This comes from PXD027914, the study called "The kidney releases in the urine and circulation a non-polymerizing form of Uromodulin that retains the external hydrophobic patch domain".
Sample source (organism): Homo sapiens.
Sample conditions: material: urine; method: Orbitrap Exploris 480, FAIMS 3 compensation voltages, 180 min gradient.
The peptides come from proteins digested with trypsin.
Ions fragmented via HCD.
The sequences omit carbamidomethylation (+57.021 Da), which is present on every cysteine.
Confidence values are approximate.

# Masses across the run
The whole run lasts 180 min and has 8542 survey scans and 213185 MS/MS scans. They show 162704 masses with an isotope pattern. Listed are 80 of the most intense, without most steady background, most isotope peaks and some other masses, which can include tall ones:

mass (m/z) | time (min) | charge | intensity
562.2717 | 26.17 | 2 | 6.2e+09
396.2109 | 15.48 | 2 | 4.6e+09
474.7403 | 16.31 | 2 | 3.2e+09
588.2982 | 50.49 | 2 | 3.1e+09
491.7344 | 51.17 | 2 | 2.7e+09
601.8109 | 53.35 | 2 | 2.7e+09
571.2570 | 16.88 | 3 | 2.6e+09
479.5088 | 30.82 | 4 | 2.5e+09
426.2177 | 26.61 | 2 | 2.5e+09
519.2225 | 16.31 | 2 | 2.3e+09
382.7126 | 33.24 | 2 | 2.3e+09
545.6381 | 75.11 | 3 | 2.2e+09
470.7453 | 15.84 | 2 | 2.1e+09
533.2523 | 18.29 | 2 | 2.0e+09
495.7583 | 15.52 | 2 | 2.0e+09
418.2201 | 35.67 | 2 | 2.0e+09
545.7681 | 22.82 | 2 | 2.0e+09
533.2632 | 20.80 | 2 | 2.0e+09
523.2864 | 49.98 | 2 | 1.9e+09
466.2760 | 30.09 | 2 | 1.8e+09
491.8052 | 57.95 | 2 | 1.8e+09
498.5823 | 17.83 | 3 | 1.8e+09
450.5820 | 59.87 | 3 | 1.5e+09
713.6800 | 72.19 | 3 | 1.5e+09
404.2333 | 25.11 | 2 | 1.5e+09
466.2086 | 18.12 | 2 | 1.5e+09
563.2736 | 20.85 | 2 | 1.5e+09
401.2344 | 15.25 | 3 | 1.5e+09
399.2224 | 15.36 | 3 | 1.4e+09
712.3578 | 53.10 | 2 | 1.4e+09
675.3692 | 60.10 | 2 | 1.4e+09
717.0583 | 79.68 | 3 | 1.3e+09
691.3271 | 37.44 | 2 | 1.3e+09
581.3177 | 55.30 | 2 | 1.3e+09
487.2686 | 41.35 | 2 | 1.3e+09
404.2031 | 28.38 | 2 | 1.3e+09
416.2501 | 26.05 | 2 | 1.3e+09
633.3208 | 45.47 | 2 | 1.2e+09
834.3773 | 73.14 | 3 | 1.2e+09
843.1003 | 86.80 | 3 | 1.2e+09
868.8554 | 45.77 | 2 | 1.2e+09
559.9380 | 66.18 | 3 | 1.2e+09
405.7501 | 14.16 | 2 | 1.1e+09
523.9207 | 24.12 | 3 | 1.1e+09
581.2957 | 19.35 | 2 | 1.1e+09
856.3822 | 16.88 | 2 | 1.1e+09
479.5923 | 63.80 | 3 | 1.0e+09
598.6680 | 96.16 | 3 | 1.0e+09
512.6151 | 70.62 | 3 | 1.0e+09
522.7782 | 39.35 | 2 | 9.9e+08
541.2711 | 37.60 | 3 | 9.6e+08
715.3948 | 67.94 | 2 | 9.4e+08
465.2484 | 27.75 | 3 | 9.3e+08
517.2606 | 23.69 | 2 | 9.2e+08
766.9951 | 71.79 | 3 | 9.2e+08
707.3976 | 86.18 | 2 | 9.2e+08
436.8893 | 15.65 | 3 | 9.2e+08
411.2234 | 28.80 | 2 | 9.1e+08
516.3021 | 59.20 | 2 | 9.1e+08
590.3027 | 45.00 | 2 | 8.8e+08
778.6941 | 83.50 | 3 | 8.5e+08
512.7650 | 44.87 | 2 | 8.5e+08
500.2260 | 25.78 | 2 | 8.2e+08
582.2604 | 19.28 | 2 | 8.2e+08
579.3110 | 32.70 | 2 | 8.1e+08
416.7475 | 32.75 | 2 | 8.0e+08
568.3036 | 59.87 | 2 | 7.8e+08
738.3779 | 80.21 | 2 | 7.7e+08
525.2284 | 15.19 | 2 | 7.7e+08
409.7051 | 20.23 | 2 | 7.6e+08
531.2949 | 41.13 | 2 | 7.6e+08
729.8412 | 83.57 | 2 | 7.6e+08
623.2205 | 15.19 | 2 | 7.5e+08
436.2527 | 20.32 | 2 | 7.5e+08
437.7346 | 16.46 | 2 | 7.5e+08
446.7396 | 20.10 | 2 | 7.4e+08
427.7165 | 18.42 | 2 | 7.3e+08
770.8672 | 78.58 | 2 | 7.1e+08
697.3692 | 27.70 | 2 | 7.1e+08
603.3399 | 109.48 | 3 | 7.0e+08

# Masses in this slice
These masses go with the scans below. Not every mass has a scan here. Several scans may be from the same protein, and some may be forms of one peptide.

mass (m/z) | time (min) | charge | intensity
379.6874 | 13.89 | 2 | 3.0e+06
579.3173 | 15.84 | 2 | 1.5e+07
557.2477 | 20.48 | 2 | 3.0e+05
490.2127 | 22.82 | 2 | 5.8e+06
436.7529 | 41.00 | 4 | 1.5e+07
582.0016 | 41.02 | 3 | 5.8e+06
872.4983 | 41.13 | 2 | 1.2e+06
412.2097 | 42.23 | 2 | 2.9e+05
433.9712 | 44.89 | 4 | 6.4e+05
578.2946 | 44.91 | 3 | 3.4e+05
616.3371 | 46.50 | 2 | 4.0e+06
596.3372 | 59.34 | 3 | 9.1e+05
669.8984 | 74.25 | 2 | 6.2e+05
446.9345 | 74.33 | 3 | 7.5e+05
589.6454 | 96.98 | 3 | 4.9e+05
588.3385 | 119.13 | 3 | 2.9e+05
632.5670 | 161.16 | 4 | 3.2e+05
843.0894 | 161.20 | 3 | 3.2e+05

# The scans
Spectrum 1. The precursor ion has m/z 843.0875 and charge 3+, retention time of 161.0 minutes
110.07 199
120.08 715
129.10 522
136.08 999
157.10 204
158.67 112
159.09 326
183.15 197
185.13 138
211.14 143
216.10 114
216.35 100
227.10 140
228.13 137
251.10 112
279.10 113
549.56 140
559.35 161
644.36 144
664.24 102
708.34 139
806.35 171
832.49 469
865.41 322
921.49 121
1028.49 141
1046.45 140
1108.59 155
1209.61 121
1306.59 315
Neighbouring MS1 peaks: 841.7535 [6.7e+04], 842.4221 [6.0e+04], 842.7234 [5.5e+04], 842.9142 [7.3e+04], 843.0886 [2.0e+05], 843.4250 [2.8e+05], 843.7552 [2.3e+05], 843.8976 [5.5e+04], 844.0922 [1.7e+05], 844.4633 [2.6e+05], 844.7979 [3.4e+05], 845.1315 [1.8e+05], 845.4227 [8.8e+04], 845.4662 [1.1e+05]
Interpretation: DNTAVHQVYYDIFEPLLSQFK (fairly confident, 90%)
Marked peaks: y7+ at 832.49, y9+ at 1108.59, b8+ at 865.41, b9+ at 1028.49, b11+ at 1306.59, y1-H2O+ at 129.10, int. PL-CO at 183.15, int. PL at 211.14, int. NT at 216.10, int. EP at 227.10, int. QV at 228.13, int. YD at 279.10, immonium H at 110.07, immonium F at 120.08, immonium Y at 136.08

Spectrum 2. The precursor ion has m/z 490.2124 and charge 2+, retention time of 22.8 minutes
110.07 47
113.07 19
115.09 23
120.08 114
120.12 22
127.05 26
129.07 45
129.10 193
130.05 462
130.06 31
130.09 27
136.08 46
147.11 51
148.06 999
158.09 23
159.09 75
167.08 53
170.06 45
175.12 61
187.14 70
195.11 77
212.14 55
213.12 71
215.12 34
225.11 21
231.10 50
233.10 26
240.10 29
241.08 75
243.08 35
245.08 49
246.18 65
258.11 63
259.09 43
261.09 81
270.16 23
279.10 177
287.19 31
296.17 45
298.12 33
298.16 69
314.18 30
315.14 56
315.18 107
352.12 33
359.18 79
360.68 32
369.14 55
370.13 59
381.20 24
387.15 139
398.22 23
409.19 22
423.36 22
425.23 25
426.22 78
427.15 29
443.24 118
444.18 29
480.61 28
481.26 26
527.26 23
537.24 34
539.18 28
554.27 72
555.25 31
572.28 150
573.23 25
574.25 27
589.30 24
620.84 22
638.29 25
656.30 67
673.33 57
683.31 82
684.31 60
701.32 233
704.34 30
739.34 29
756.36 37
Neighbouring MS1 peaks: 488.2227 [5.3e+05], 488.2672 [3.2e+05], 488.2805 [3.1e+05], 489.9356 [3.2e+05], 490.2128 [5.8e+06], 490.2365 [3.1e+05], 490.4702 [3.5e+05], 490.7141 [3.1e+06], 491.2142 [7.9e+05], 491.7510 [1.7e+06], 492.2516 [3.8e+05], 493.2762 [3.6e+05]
Interpretation: KWQEEME (confident, 98%)
Marked peaks: y1+ at 148.06, y2+ at 279.10, b2+ at 315.18, b3+ at 443.24, b4+ at 572.28, b5+ at 701.32, y1-H2O+ at 130.05, y2-H2O+ at 261.09, b2-NH3+ at 298.16, b3-H2O+ at 425.23, b3-NH3+ at 426.22, b4-H2O+ at 554.27, b4-NH3+ at 555.25, b5-H2O+ at 683.31, b5-NH3+ at 684.31, a2+ at 287.19, a5+ at 673.33, int. EE-CO at 231.10, int. QE-H2O at 240.10, int. EE-H2O at 241.08, int. QE at 258.11, int. EE at 259.09, int. WQ at 315.14, int. QEE-H2O at 369.14, int. QEE at 387.15, int. WQEE at 573.23, immonium W at 159.09

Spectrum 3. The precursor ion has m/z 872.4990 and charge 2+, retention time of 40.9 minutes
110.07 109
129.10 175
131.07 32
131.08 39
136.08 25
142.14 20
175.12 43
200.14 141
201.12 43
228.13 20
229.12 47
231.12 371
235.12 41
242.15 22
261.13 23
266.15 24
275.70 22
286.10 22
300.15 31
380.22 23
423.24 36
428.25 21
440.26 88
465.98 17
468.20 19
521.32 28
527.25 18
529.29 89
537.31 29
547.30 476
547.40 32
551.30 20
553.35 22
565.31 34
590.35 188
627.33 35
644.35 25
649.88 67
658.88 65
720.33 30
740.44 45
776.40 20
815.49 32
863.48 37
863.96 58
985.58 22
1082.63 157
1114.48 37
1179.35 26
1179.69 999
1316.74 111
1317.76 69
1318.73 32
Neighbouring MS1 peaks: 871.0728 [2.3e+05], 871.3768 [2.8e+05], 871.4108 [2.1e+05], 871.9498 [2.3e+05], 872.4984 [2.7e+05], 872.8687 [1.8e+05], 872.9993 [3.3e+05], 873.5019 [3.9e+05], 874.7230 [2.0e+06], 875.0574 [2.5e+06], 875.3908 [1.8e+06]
Interpretation: EVAKHPPAVYVLPPAR (confident, 99%)
Marked peaks: y1+ at 175.12, y4+ at 440.26, y5+ at 553.35, y7+ at 815.49, y9+ at 985.58, y10+ at 1082.63, y11+ at 1179.69, y11++ at 590.35, y12+ at 1316.74, y12++ at 658.88, b2+ at 229.12, b3+ at 300.15, b4+ at 428.25, b5+ at 565.31, y4-NH3+ at 423.24, b5-H2O+ at 547.30, b6-H2O+ at 644.35, a2+ at 201.12, a5+ at 537.31, p-H2O++ at 863.48, int. AK at 200.14, int. HP at 235.12, immonium H at 110.07, immonium Y at 136.08

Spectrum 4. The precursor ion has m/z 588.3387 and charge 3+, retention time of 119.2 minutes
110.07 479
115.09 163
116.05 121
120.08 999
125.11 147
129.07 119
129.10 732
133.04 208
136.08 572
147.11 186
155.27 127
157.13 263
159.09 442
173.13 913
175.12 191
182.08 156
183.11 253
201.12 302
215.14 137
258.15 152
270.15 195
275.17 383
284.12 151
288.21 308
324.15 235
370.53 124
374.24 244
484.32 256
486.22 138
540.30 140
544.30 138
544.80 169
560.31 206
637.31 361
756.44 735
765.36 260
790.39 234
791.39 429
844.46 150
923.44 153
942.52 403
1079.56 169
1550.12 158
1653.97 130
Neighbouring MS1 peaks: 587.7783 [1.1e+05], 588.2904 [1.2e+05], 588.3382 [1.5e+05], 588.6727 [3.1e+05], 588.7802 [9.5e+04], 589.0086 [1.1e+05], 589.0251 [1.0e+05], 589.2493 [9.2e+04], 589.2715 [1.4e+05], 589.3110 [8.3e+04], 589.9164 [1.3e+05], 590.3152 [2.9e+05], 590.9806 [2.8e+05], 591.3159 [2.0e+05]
Interpretation: LSSLGLLHWPVWVGAK (confident, 99%)
Marked peaks: y1+ at 147.11, y3+ at 275.17, y4+ at 374.24, y5+ at 560.31, y7+ at 756.44, y8+ at 942.52, y9+ at 1079.56, y9++ at 540.30, b2+ at 201.12, y1-H2O+ at 129.10, y3-NH3+ at 258.15, b2-H2O+ at 183.11, b3-H2O+ at 270.15, a2+ at 173.13, int. GA at 129.07, immonium H at 110.07, immonium W at 159.09

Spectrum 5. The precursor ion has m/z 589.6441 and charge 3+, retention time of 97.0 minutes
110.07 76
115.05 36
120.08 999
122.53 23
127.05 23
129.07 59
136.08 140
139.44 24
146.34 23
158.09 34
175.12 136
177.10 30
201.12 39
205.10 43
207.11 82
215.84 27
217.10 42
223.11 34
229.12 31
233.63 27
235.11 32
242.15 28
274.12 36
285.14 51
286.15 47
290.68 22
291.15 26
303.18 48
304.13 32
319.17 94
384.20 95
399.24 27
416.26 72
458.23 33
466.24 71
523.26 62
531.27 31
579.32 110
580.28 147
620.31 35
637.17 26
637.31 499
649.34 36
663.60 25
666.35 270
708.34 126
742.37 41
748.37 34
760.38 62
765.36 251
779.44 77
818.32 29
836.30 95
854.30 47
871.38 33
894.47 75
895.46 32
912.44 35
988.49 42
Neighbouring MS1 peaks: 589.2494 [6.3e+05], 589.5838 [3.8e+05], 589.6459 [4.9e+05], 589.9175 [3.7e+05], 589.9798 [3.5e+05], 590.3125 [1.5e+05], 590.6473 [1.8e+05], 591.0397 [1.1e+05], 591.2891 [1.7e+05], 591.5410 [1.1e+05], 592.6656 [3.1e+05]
Interpretation: FVHFTQLDLSYLQR (confident, 99%)
Marked peaks: y1+ at 175.12, y2+ at 303.18, y3+ at 416.26, y4+ at 579.32, y5+ at 666.35, y6+ at 779.44, y7+ at 894.47, b3+ at 384.20, b4+ at 531.27, b6+ at 760.38, b8+ at 988.49, y1-NH3+ at 158.09, y2-NH3+ at 286.15, y3-NH3+ at 399.24, y5-NH3+ at 649.34, b6-H2O+ at 742.37, int. LS at 201.12, int. LD at 229.12, int. QL at 242.15, int. HF at 285.14, int. TQLD at 458.23, immonium H at 110.07, immonium F at 120.08, immonium Y at 136.08

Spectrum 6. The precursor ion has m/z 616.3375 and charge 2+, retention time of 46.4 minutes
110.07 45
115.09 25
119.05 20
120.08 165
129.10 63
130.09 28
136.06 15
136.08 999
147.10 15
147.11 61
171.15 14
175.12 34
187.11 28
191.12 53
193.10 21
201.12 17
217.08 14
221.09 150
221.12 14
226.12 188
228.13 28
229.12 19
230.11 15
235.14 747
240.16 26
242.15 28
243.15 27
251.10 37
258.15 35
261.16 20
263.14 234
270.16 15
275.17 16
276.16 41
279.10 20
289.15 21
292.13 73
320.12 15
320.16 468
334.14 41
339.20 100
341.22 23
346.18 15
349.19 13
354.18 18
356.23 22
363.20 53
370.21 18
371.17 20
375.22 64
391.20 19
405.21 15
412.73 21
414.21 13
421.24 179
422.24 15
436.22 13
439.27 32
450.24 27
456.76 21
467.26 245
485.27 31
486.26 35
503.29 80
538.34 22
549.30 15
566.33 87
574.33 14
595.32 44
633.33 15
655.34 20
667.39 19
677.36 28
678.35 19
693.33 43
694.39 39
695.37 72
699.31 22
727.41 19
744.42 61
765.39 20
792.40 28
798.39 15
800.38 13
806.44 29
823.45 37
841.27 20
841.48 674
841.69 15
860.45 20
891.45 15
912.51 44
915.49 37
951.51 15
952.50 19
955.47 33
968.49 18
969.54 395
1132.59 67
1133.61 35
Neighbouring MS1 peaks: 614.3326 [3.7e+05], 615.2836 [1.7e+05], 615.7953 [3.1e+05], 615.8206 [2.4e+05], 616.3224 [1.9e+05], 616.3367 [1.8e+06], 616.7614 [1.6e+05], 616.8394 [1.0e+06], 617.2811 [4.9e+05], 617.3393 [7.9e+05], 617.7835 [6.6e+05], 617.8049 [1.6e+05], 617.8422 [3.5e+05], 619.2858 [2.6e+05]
Interpretation: VYGAPQLQVEK (confident, 99%)
Marked peaks: y1+ at 147.11, y2+ at 276.16, y3+ at 375.22, y4+ at 503.29, y6+ at 744.42, y7+ at 841.48, y7++ at 421.24, y8+ at 912.51, y8++ at 456.76, y9+ at 969.54, y9++ at 485.27, b2+ at 263.14, b3+ at 320.16, b4+ at 391.20, y1-H2O+ at 129.10, y1-NH3+ at 130.09, y2-H2O+ at 258.15, y4-NH3+ at 486.26, y7-NH3++ at 412.73, a2+ at 235.14, a4+ at 363.20, int. YG-CO at 193.10, int. VE-CO at 201.12, int. YG at 221.09, int. PQ at 226.12, int. QV at 228.13, int. VE at 229.12, int. QL at 242.15, int. YGA at 292.13, int. PQL at 339.20, int. LQV at 341.22, int. GAPQ at 354.18, int. QLQ at 370.21, int. PQLQ at 467.26, int. PQLQV at 566.33, int. PQLQVE at 695.37, immonium Y at 136.08

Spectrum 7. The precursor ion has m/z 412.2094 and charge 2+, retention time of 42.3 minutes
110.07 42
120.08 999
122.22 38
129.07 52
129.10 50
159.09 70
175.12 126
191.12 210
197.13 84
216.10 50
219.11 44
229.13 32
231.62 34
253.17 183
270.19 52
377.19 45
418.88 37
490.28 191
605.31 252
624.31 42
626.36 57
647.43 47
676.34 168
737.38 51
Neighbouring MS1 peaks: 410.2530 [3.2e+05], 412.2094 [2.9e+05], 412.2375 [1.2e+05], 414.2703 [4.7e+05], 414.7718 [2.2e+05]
Interpretation: FADLMAR (confident, 99%)
Marked peaks: y1+ at 175.12, y3+ at 377.19, y4+ at 490.28, y5+ at 605.31, y6+ at 676.34, b2+ at 219.11, y2-NH3+ at 229.13, a2+ at 191.12, immonium F at 120.08

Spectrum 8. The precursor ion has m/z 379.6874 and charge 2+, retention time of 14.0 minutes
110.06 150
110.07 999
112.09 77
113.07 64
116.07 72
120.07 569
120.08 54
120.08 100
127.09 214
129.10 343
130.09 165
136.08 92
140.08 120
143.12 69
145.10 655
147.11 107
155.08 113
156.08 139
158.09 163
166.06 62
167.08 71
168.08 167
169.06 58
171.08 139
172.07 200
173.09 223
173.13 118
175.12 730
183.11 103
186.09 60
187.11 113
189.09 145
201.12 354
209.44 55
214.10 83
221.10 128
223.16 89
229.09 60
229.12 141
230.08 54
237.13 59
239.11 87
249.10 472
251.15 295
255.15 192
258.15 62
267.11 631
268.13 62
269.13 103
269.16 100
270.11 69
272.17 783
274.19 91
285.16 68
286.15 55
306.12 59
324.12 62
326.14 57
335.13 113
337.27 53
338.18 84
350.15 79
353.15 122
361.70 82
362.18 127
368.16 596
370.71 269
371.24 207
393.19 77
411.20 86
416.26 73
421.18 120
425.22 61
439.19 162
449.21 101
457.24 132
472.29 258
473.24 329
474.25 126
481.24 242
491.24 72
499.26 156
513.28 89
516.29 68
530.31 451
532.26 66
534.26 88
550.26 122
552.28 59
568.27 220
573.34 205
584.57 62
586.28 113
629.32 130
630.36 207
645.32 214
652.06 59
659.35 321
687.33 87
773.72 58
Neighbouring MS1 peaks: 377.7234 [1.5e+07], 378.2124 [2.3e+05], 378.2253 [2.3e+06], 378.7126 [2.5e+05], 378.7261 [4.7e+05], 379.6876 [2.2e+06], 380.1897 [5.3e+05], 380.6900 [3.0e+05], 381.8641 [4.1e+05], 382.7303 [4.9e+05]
Interpretation: ATEHLST (confident, 99%)
Marked peaks: y1+ at 120.07, y4+ at 457.24, y4++ at 229.12, y5+ at 586.28, y6+ at 687.33, b2+ at 173.09, b4+ at 439.19, b5+ at 552.28, y2-H2O+ at 189.09, y5-H2O+ at 568.27, b2-H2O+ at 155.08, b4-H2O+ at 421.18, b5-H2O+ at 534.26, a2+ at 145.10, a4+ at 411.20, int. HLS at 338.18, int. TEH-H2O at 350.15, int. TEH at 368.16, int. TEHL at 481.24, immonium H at 110.07

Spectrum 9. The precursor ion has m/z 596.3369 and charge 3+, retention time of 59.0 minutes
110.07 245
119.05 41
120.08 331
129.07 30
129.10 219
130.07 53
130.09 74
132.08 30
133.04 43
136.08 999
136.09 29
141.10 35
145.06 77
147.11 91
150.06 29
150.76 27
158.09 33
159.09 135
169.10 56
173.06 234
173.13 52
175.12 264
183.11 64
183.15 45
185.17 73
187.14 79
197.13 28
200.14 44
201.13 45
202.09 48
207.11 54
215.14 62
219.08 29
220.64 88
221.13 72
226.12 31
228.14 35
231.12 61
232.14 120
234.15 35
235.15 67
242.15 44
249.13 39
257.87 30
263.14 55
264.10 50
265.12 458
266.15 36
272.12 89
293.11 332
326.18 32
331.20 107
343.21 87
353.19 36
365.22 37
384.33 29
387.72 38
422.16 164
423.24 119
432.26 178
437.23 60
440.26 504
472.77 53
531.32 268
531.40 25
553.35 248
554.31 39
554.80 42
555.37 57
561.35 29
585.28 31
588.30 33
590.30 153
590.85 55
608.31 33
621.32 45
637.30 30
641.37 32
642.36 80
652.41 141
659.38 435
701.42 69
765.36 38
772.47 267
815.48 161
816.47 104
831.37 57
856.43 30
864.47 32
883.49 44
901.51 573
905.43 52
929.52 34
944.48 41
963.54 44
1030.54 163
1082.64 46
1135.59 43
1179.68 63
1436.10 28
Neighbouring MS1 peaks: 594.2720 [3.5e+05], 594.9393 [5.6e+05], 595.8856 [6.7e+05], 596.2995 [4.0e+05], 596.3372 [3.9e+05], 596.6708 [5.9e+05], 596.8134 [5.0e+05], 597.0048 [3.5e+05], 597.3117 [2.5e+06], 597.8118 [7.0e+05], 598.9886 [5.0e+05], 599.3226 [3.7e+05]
Relative to scan 3, the neutral mass is about 43.01 Da heavier. Shared peaks include scan 3's y1+, y4+, y5+, y7+, y10+ and y11+. Moved by the same mass: scan 3's b2+ to 272.12, b5+ to 608.31.
Interpretation: [Carbamyl]-EVAKHPPAVYVLPPAR (fairly confident, 90%)
Marked peaks: y1+ at 175.12, y3+ at 343.21, y4+ at 440.26, y4++ at 220.64, y5+ at 553.35, y6+ at 652.41, y7+ at 815.48, y10+ at 1082.64, y11+ at 1179.68, b1+ at 173.06, b2+ at 272.12, b5+ at 608.31, b6++ at 353.19, b8++ at 437.23, b10+ at 1135.59, y1-NH3+ at 158.09, y3-NH3+ at 326.18, y4-NH3+ at 423.24, b5-H2O+ at 590.30, b8-NH3+ at 856.43, a1+ at 145.06, int. PPA at 266.15, immonium H at 110.07, immonium Y at 136.08

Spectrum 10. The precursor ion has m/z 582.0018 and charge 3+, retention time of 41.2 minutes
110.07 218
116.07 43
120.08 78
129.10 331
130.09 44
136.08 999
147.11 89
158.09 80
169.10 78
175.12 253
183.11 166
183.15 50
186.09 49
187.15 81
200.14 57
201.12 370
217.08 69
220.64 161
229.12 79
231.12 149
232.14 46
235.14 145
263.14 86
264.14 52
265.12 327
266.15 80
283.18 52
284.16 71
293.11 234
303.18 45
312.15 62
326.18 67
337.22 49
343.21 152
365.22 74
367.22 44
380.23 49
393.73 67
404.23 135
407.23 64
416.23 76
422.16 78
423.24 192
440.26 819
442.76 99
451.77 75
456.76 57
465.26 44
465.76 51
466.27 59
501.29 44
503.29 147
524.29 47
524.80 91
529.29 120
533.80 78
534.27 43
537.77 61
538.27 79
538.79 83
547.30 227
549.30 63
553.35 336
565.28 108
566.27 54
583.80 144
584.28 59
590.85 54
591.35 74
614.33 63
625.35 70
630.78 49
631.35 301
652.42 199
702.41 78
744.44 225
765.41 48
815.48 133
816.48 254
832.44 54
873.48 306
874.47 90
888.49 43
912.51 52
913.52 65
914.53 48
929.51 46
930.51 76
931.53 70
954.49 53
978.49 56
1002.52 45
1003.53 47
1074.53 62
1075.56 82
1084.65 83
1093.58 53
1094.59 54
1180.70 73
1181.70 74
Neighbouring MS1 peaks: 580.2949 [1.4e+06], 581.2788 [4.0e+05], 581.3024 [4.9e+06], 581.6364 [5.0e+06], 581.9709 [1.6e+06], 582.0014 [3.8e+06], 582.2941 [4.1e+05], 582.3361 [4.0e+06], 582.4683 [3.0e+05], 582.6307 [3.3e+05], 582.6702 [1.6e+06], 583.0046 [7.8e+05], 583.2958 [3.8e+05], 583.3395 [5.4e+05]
The same neutral mass as scan 3, at another charge and at about the same time. Recurring here: that scan's b2+, y1+, y4+, y5+ and y7+.
Interpretation: EVAKHPPAVYVLPPAR (confident, 99%)
Marked peaks: y1+ at 175.12, y3+ at 343.21, y4+ at 440.26, y4++ at 220.64, y5+ at 553.35, y6+ at 652.42, y7+ at 815.48, y8+ at 914.53, b2+ at 229.12, b9+ at 929.51, b9++ at 465.26, y1-NH3+ at 158.09, y3-NH3+ at 326.18, y4-NH3+ at 423.24, b5-H2O+ at 547.30, b9-NH3+ at 912.51, b10-NH3+ at 1075.56, b10-NH3++ at 538.27, a2+ at 201.12, int. PPA at 266.15, int. PPAV at 365.22, immonium H at 110.07, immonium Y at 136.08, b9++ isotope at 465.76, b9++ 2nd isotope at 466.27

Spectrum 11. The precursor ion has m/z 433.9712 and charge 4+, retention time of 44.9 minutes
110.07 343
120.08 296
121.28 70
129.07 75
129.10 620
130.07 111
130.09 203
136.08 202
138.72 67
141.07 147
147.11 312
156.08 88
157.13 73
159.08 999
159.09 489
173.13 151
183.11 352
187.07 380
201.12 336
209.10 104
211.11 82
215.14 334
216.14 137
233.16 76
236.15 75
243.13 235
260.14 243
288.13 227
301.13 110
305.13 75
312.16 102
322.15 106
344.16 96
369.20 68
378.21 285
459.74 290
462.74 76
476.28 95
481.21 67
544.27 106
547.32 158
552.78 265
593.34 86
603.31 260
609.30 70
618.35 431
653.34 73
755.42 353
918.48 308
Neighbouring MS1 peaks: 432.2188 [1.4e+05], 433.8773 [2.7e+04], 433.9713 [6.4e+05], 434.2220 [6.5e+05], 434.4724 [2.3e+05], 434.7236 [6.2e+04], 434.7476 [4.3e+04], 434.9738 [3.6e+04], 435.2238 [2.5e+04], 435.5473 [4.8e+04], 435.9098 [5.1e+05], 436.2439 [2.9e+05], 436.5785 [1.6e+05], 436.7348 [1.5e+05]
Interpretation: DALEVTWYHAANSKK (confident, 99%)
Marked peaks: y1+ at 147.11, y4+ at 476.28, y5+ at 547.32, y5+++ at 183.11, y6+ at 618.35, y7+ at 755.42, y7++ at 378.21, y8+ at 918.48, y8++ at 459.74, y9++ at 552.78, y10++ at 603.31, b2+ at 187.07, y1-H2O+ at 129.10, y1-NH3+ at 130.09, y9-NH3++ at 544.27, a2+ at 159.08, int. VT-CO at 173.13, int. VT at 201.12, int. HA at 209.10, int. LE-CO at 215.14, int. LE at 243.13, int. TW-CO at 260.14, int. TW at 288.13, int. YH at 301.13, int. AANS at 344.16, immonium H at 110.07, immonium Y at 136.08, immonium W at 159.09

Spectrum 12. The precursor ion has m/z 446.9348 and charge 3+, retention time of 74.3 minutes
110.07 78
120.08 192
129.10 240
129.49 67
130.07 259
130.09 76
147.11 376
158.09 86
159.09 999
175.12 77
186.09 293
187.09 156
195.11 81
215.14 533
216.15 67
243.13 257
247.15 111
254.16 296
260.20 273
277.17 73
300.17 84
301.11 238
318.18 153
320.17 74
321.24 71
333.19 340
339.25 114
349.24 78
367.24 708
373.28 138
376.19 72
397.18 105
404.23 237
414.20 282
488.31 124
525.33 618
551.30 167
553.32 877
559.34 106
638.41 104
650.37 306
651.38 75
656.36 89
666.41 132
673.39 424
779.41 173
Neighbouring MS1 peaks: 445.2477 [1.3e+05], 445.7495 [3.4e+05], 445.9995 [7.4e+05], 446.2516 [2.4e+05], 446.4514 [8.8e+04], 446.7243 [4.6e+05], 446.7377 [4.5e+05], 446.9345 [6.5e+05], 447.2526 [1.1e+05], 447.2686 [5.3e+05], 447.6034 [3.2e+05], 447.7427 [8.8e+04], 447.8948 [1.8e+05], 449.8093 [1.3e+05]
Interpretation: RPIWINADILK (confident, 99%)
Marked peaks: y1+ at 147.11, y2+ at 260.20, y3+ at 373.28, y4+ at 488.31, y5+ at 559.34, y6+ at 673.39, b2+ at 254.16, b3+ at 367.24, b4+ at 553.32, b4++ at 277.17, b5+ at 666.41, y1-H2O+ at 129.10, y1-NH3+ at 130.09, y6-NH3+ at 656.36, b3-H2O+ at 349.24, b3-H2O++ at 175.12, a3+ at 339.25, a4+ at 525.33, a5+ at 638.41, int. NA-CO at 158.09, int. NA at 186.09, int. NAD at 301.11, int. INAD at 414.20, immonium W at 159.09

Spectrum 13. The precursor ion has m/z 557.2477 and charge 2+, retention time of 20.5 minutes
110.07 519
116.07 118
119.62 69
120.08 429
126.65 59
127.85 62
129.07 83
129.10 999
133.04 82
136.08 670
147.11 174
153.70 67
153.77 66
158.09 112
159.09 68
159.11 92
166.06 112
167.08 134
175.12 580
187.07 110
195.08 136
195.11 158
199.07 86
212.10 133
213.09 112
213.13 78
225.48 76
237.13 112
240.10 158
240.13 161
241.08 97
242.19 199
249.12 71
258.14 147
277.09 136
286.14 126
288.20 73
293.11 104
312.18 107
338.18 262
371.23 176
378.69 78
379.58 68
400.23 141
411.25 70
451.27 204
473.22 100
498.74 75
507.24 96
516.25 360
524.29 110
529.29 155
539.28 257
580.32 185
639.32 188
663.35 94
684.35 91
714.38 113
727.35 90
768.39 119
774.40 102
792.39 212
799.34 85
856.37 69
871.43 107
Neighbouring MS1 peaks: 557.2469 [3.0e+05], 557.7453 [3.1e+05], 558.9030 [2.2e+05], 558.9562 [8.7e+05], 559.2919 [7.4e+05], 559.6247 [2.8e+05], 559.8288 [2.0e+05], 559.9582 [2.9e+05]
Interpretation: QEEM[Oxidation]ELYR (confident, 99%)
Marked peaks: y1+ at 175.12, y2+ at 338.18, y3+ at 451.27, y4+ at 580.32, y5+ at 727.35, y6+ at 856.37, y1-NH3+ at 158.09, y5-CH4SO+ at 663.35, y6-CH4SO+ at 792.39, b2-H2O+ at 240.10, b2-NH3+ at 241.08, immonium Y at 136.08

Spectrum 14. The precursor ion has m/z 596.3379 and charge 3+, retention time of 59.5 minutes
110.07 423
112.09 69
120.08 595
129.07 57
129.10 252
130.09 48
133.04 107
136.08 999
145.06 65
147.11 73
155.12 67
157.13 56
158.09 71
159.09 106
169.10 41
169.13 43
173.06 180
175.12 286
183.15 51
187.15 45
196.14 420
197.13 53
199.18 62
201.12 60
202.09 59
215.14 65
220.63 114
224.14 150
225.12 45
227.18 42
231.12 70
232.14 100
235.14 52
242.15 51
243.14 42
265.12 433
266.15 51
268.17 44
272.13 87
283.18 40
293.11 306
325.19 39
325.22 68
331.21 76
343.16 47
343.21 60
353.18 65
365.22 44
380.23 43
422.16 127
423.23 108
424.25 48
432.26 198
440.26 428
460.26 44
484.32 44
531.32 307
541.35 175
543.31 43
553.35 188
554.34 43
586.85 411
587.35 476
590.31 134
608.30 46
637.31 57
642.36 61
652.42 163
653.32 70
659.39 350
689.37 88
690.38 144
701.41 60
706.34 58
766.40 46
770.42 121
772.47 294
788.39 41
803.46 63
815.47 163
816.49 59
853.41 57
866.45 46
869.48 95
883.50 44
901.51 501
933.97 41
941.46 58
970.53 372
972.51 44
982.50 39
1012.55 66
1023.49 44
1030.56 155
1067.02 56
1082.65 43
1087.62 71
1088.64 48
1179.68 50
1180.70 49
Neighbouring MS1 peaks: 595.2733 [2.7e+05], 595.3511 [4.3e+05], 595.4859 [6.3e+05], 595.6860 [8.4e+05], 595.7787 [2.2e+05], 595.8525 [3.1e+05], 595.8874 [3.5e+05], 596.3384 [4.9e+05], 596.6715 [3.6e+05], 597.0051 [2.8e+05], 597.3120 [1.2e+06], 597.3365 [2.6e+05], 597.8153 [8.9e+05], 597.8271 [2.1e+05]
The same precursor as scan 9. The peaks in common include scan 9's y3+, y4+, y4++, y5+, y6+, y7+, y10+ and y11+.
Interpretation: [Carbamyl]-EVAKHPPAVYVLPPAR (fairly confident, 90%)
Marked peaks: y1+ at 175.12, y3+ at 343.21, y4+ at 440.26, y4++ at 220.63, y5+ at 553.35, y6+ at 652.42, y7+ at 815.47, y10+ at 1082.65, y11+ at 1179.68, b1+ at 173.06, b2+ at 272.13, b3+ at 343.16, b6++ at 353.18, b9+ at 972.51, y1-NH3+ at 158.09, y4-NH3+ at 423.23, b5-H2O+ at 590.31, a1+ at 145.06, int. PPA at 266.15, int. PAV at 268.17, int. PPAV at 365.22, immonium H at 110.07, immonium R-NH3 at 112.09, immonium Y at 136.08

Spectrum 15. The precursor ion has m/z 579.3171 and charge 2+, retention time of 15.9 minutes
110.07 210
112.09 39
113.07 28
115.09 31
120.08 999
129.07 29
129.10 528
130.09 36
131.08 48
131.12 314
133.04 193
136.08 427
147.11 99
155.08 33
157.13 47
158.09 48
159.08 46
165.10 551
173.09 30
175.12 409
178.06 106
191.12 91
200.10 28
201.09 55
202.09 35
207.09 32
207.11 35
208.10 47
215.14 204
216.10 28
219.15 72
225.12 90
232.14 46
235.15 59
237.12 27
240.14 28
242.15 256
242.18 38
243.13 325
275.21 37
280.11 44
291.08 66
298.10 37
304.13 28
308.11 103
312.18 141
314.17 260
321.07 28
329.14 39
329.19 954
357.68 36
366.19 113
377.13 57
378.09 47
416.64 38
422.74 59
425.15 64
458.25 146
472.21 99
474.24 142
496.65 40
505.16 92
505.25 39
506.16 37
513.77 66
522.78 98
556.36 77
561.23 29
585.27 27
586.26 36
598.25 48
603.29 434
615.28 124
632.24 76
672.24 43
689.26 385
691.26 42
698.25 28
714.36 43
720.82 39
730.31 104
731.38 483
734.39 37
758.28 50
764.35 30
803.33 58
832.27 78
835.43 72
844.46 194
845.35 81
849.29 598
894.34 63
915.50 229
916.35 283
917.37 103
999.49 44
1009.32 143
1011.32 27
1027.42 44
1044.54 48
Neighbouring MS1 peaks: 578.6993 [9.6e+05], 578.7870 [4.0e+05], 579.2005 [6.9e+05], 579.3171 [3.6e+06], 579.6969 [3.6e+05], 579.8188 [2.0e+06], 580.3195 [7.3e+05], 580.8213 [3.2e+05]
Interpretation: LEALKENGGAR (confident, 99%)
Marked peaks: y1+ at 175.12, y5+ at 474.24, y6+ at 603.29, y7+ at 731.38, y7++ at 366.19, y8+ at 844.46, y8++ at 422.74, y9+ at 915.50, y9++ at 458.25, y10+ at 1044.54, y10++ at 522.78, b2+ at 243.13, b3+ at 314.17, y1-NH3+ at 158.09, y6-H2O+ at 585.27, y6-NH3+ at 586.26, y7-NH3+ at 714.36, y7-NH3++ at 357.68, y10-H2O++ at 513.77, b2-H2O+ at 225.12, a2+ at 215.14, immonium R-NH3 at 112.09

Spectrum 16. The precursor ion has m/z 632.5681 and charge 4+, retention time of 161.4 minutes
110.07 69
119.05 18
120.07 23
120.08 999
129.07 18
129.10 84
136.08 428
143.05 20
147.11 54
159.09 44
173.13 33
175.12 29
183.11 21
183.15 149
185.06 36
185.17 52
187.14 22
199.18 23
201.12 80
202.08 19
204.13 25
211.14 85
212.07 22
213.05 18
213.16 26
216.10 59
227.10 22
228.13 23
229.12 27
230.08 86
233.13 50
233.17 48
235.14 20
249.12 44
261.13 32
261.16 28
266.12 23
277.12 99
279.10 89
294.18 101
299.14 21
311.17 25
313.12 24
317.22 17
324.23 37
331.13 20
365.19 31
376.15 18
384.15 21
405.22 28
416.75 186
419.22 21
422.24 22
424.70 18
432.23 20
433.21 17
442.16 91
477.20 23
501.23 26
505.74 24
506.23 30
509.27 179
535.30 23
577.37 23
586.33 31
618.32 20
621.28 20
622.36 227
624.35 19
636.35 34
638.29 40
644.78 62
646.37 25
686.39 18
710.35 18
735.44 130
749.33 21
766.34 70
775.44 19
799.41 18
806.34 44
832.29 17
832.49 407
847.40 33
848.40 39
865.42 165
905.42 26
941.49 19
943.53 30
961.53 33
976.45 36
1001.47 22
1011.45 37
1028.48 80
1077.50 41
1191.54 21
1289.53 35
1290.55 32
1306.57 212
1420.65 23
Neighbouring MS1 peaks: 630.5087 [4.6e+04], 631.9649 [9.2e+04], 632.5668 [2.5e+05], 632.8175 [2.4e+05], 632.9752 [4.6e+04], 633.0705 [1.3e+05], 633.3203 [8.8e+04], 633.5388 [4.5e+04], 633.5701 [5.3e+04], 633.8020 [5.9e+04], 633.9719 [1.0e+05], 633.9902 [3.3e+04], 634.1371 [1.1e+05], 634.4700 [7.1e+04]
The same neutral mass as scan 1, in a different charge state and at about the same time. Shared peaks include that scan's b8+, b9+, b11+ and y7+.
Interpretation: DNTAVHQVYYDIFEPLLSQFK (confident, 99%)
Marked peaks: y1+ at 147.11, y2+ at 294.18, y3+ at 422.24, y4+ at 509.27, y5+ at 622.36, y6+ at 735.44, y7+ at 832.49, y7++ at 416.75, y8+ at 961.53, b2+ at 230.08, b3+ at 331.13, b5+ at 501.23, b6+ at 638.29, b7+ at 766.34, b8+ at 865.42, b8++ at 433.21, b9+ at 1028.48, b10+ at 1191.54, b11+ at 1306.57, y1-H2O+ at 129.10, y3-NH3+ at 405.22, y8-H2O+ at 943.53, b2-H2O+ at 212.07, b2-NH3+ at 213.05, b3-H2O+ at 313.12, b4-H2O+ at 384.15, b8-H2O+ at 847.40, b8-NH3++ at 424.70, b9-NH3+ at 1011.45, b9-H2O++ at 505.74, b9-NH3++ at 506.23, b11-H2O++ at 644.78, a2+ at 202.08, int. LS-CO at 173.13, int. LS-H2O at 183.11, int. PL-CO at 183.15, int. LS at 201.12, int. PL at 211.14, int. NT at 216.10, int. EP at 227.10, int. QV at 228.13, int. DI at 229.12, int. IF-CO at 233.17, int. FE-CO at 249.12, int. IF at 261.16, int. HQ at 266.12, int. FE at 277.12, int. YD at 279.10, int. PLL at 324.23, int. VHQ at 365.19, int. YYD at 442.16, int. PLLSQF at 686.39, immonium H at 110.07, immonium F at 120.08, immonium Y at 136.08

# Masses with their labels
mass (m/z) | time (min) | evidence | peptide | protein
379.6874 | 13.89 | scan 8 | ATEHLST | APOA1
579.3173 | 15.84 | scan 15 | LEALKENGGAR | APOA1
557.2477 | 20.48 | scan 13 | QEEM[Oxidation]ELYR | APOA1
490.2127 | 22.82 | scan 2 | KWQEEME | APOA1
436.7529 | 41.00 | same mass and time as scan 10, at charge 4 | EVAKHPPAVYVLPPAR | -
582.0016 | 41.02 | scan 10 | EVAKHPPAVYVLPPAR | -
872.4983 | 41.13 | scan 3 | EVAKHPPAVYVLPPAR | -
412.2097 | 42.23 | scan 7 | FADLMAR | VAT1
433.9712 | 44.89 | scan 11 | DALEVTWYHAANSKK | FAM151A
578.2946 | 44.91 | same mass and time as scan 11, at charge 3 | DALEVTWYHAANSKK | FAM151A
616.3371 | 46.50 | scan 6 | VYGAPQLQVEK | MGAT1
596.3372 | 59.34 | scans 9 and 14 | [Carbamyl]-EVAKHPPAVYVLPPAR | -
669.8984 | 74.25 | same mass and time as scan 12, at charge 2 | RPIWINADILK | FAM151A
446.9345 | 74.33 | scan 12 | RPIWINADILK | FAM151A
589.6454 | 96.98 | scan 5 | FVHFTQLDLSYLQR | MGAT1
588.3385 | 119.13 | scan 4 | LSSLGLLHWPVWVGAK | FAM151A
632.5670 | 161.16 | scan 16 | DNTAVHQVYYDIFEPLLSQFK | FAM151A
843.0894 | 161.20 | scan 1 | DNTAVHQVYYDIFEPLLSQFK | FAM151A

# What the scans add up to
- Scans 1, 4, 11, 12 and 16: 4 peptides of Protein FAM151A (FAM151A, Q8WW52). These scans cover residues 66-80, 168-178, 290-310 and 431-446 of its 585 residues.
- Scans 2, 8, 13 and 15: 4 peptides of Apolipoprotein A-I (APOA1, P02647). These scans cover residues 131-140, 202-212 and 220-226 of its 267 residues.
- Scans 5 and 6: 2 peptides of Alpha-1,3-mannosyl-glycoprotein 2-beta-N-acetylglucosaminyltransferase (MGAT1, P26572). These scans cover residues 338-351 and 362-372 of its 445 residues.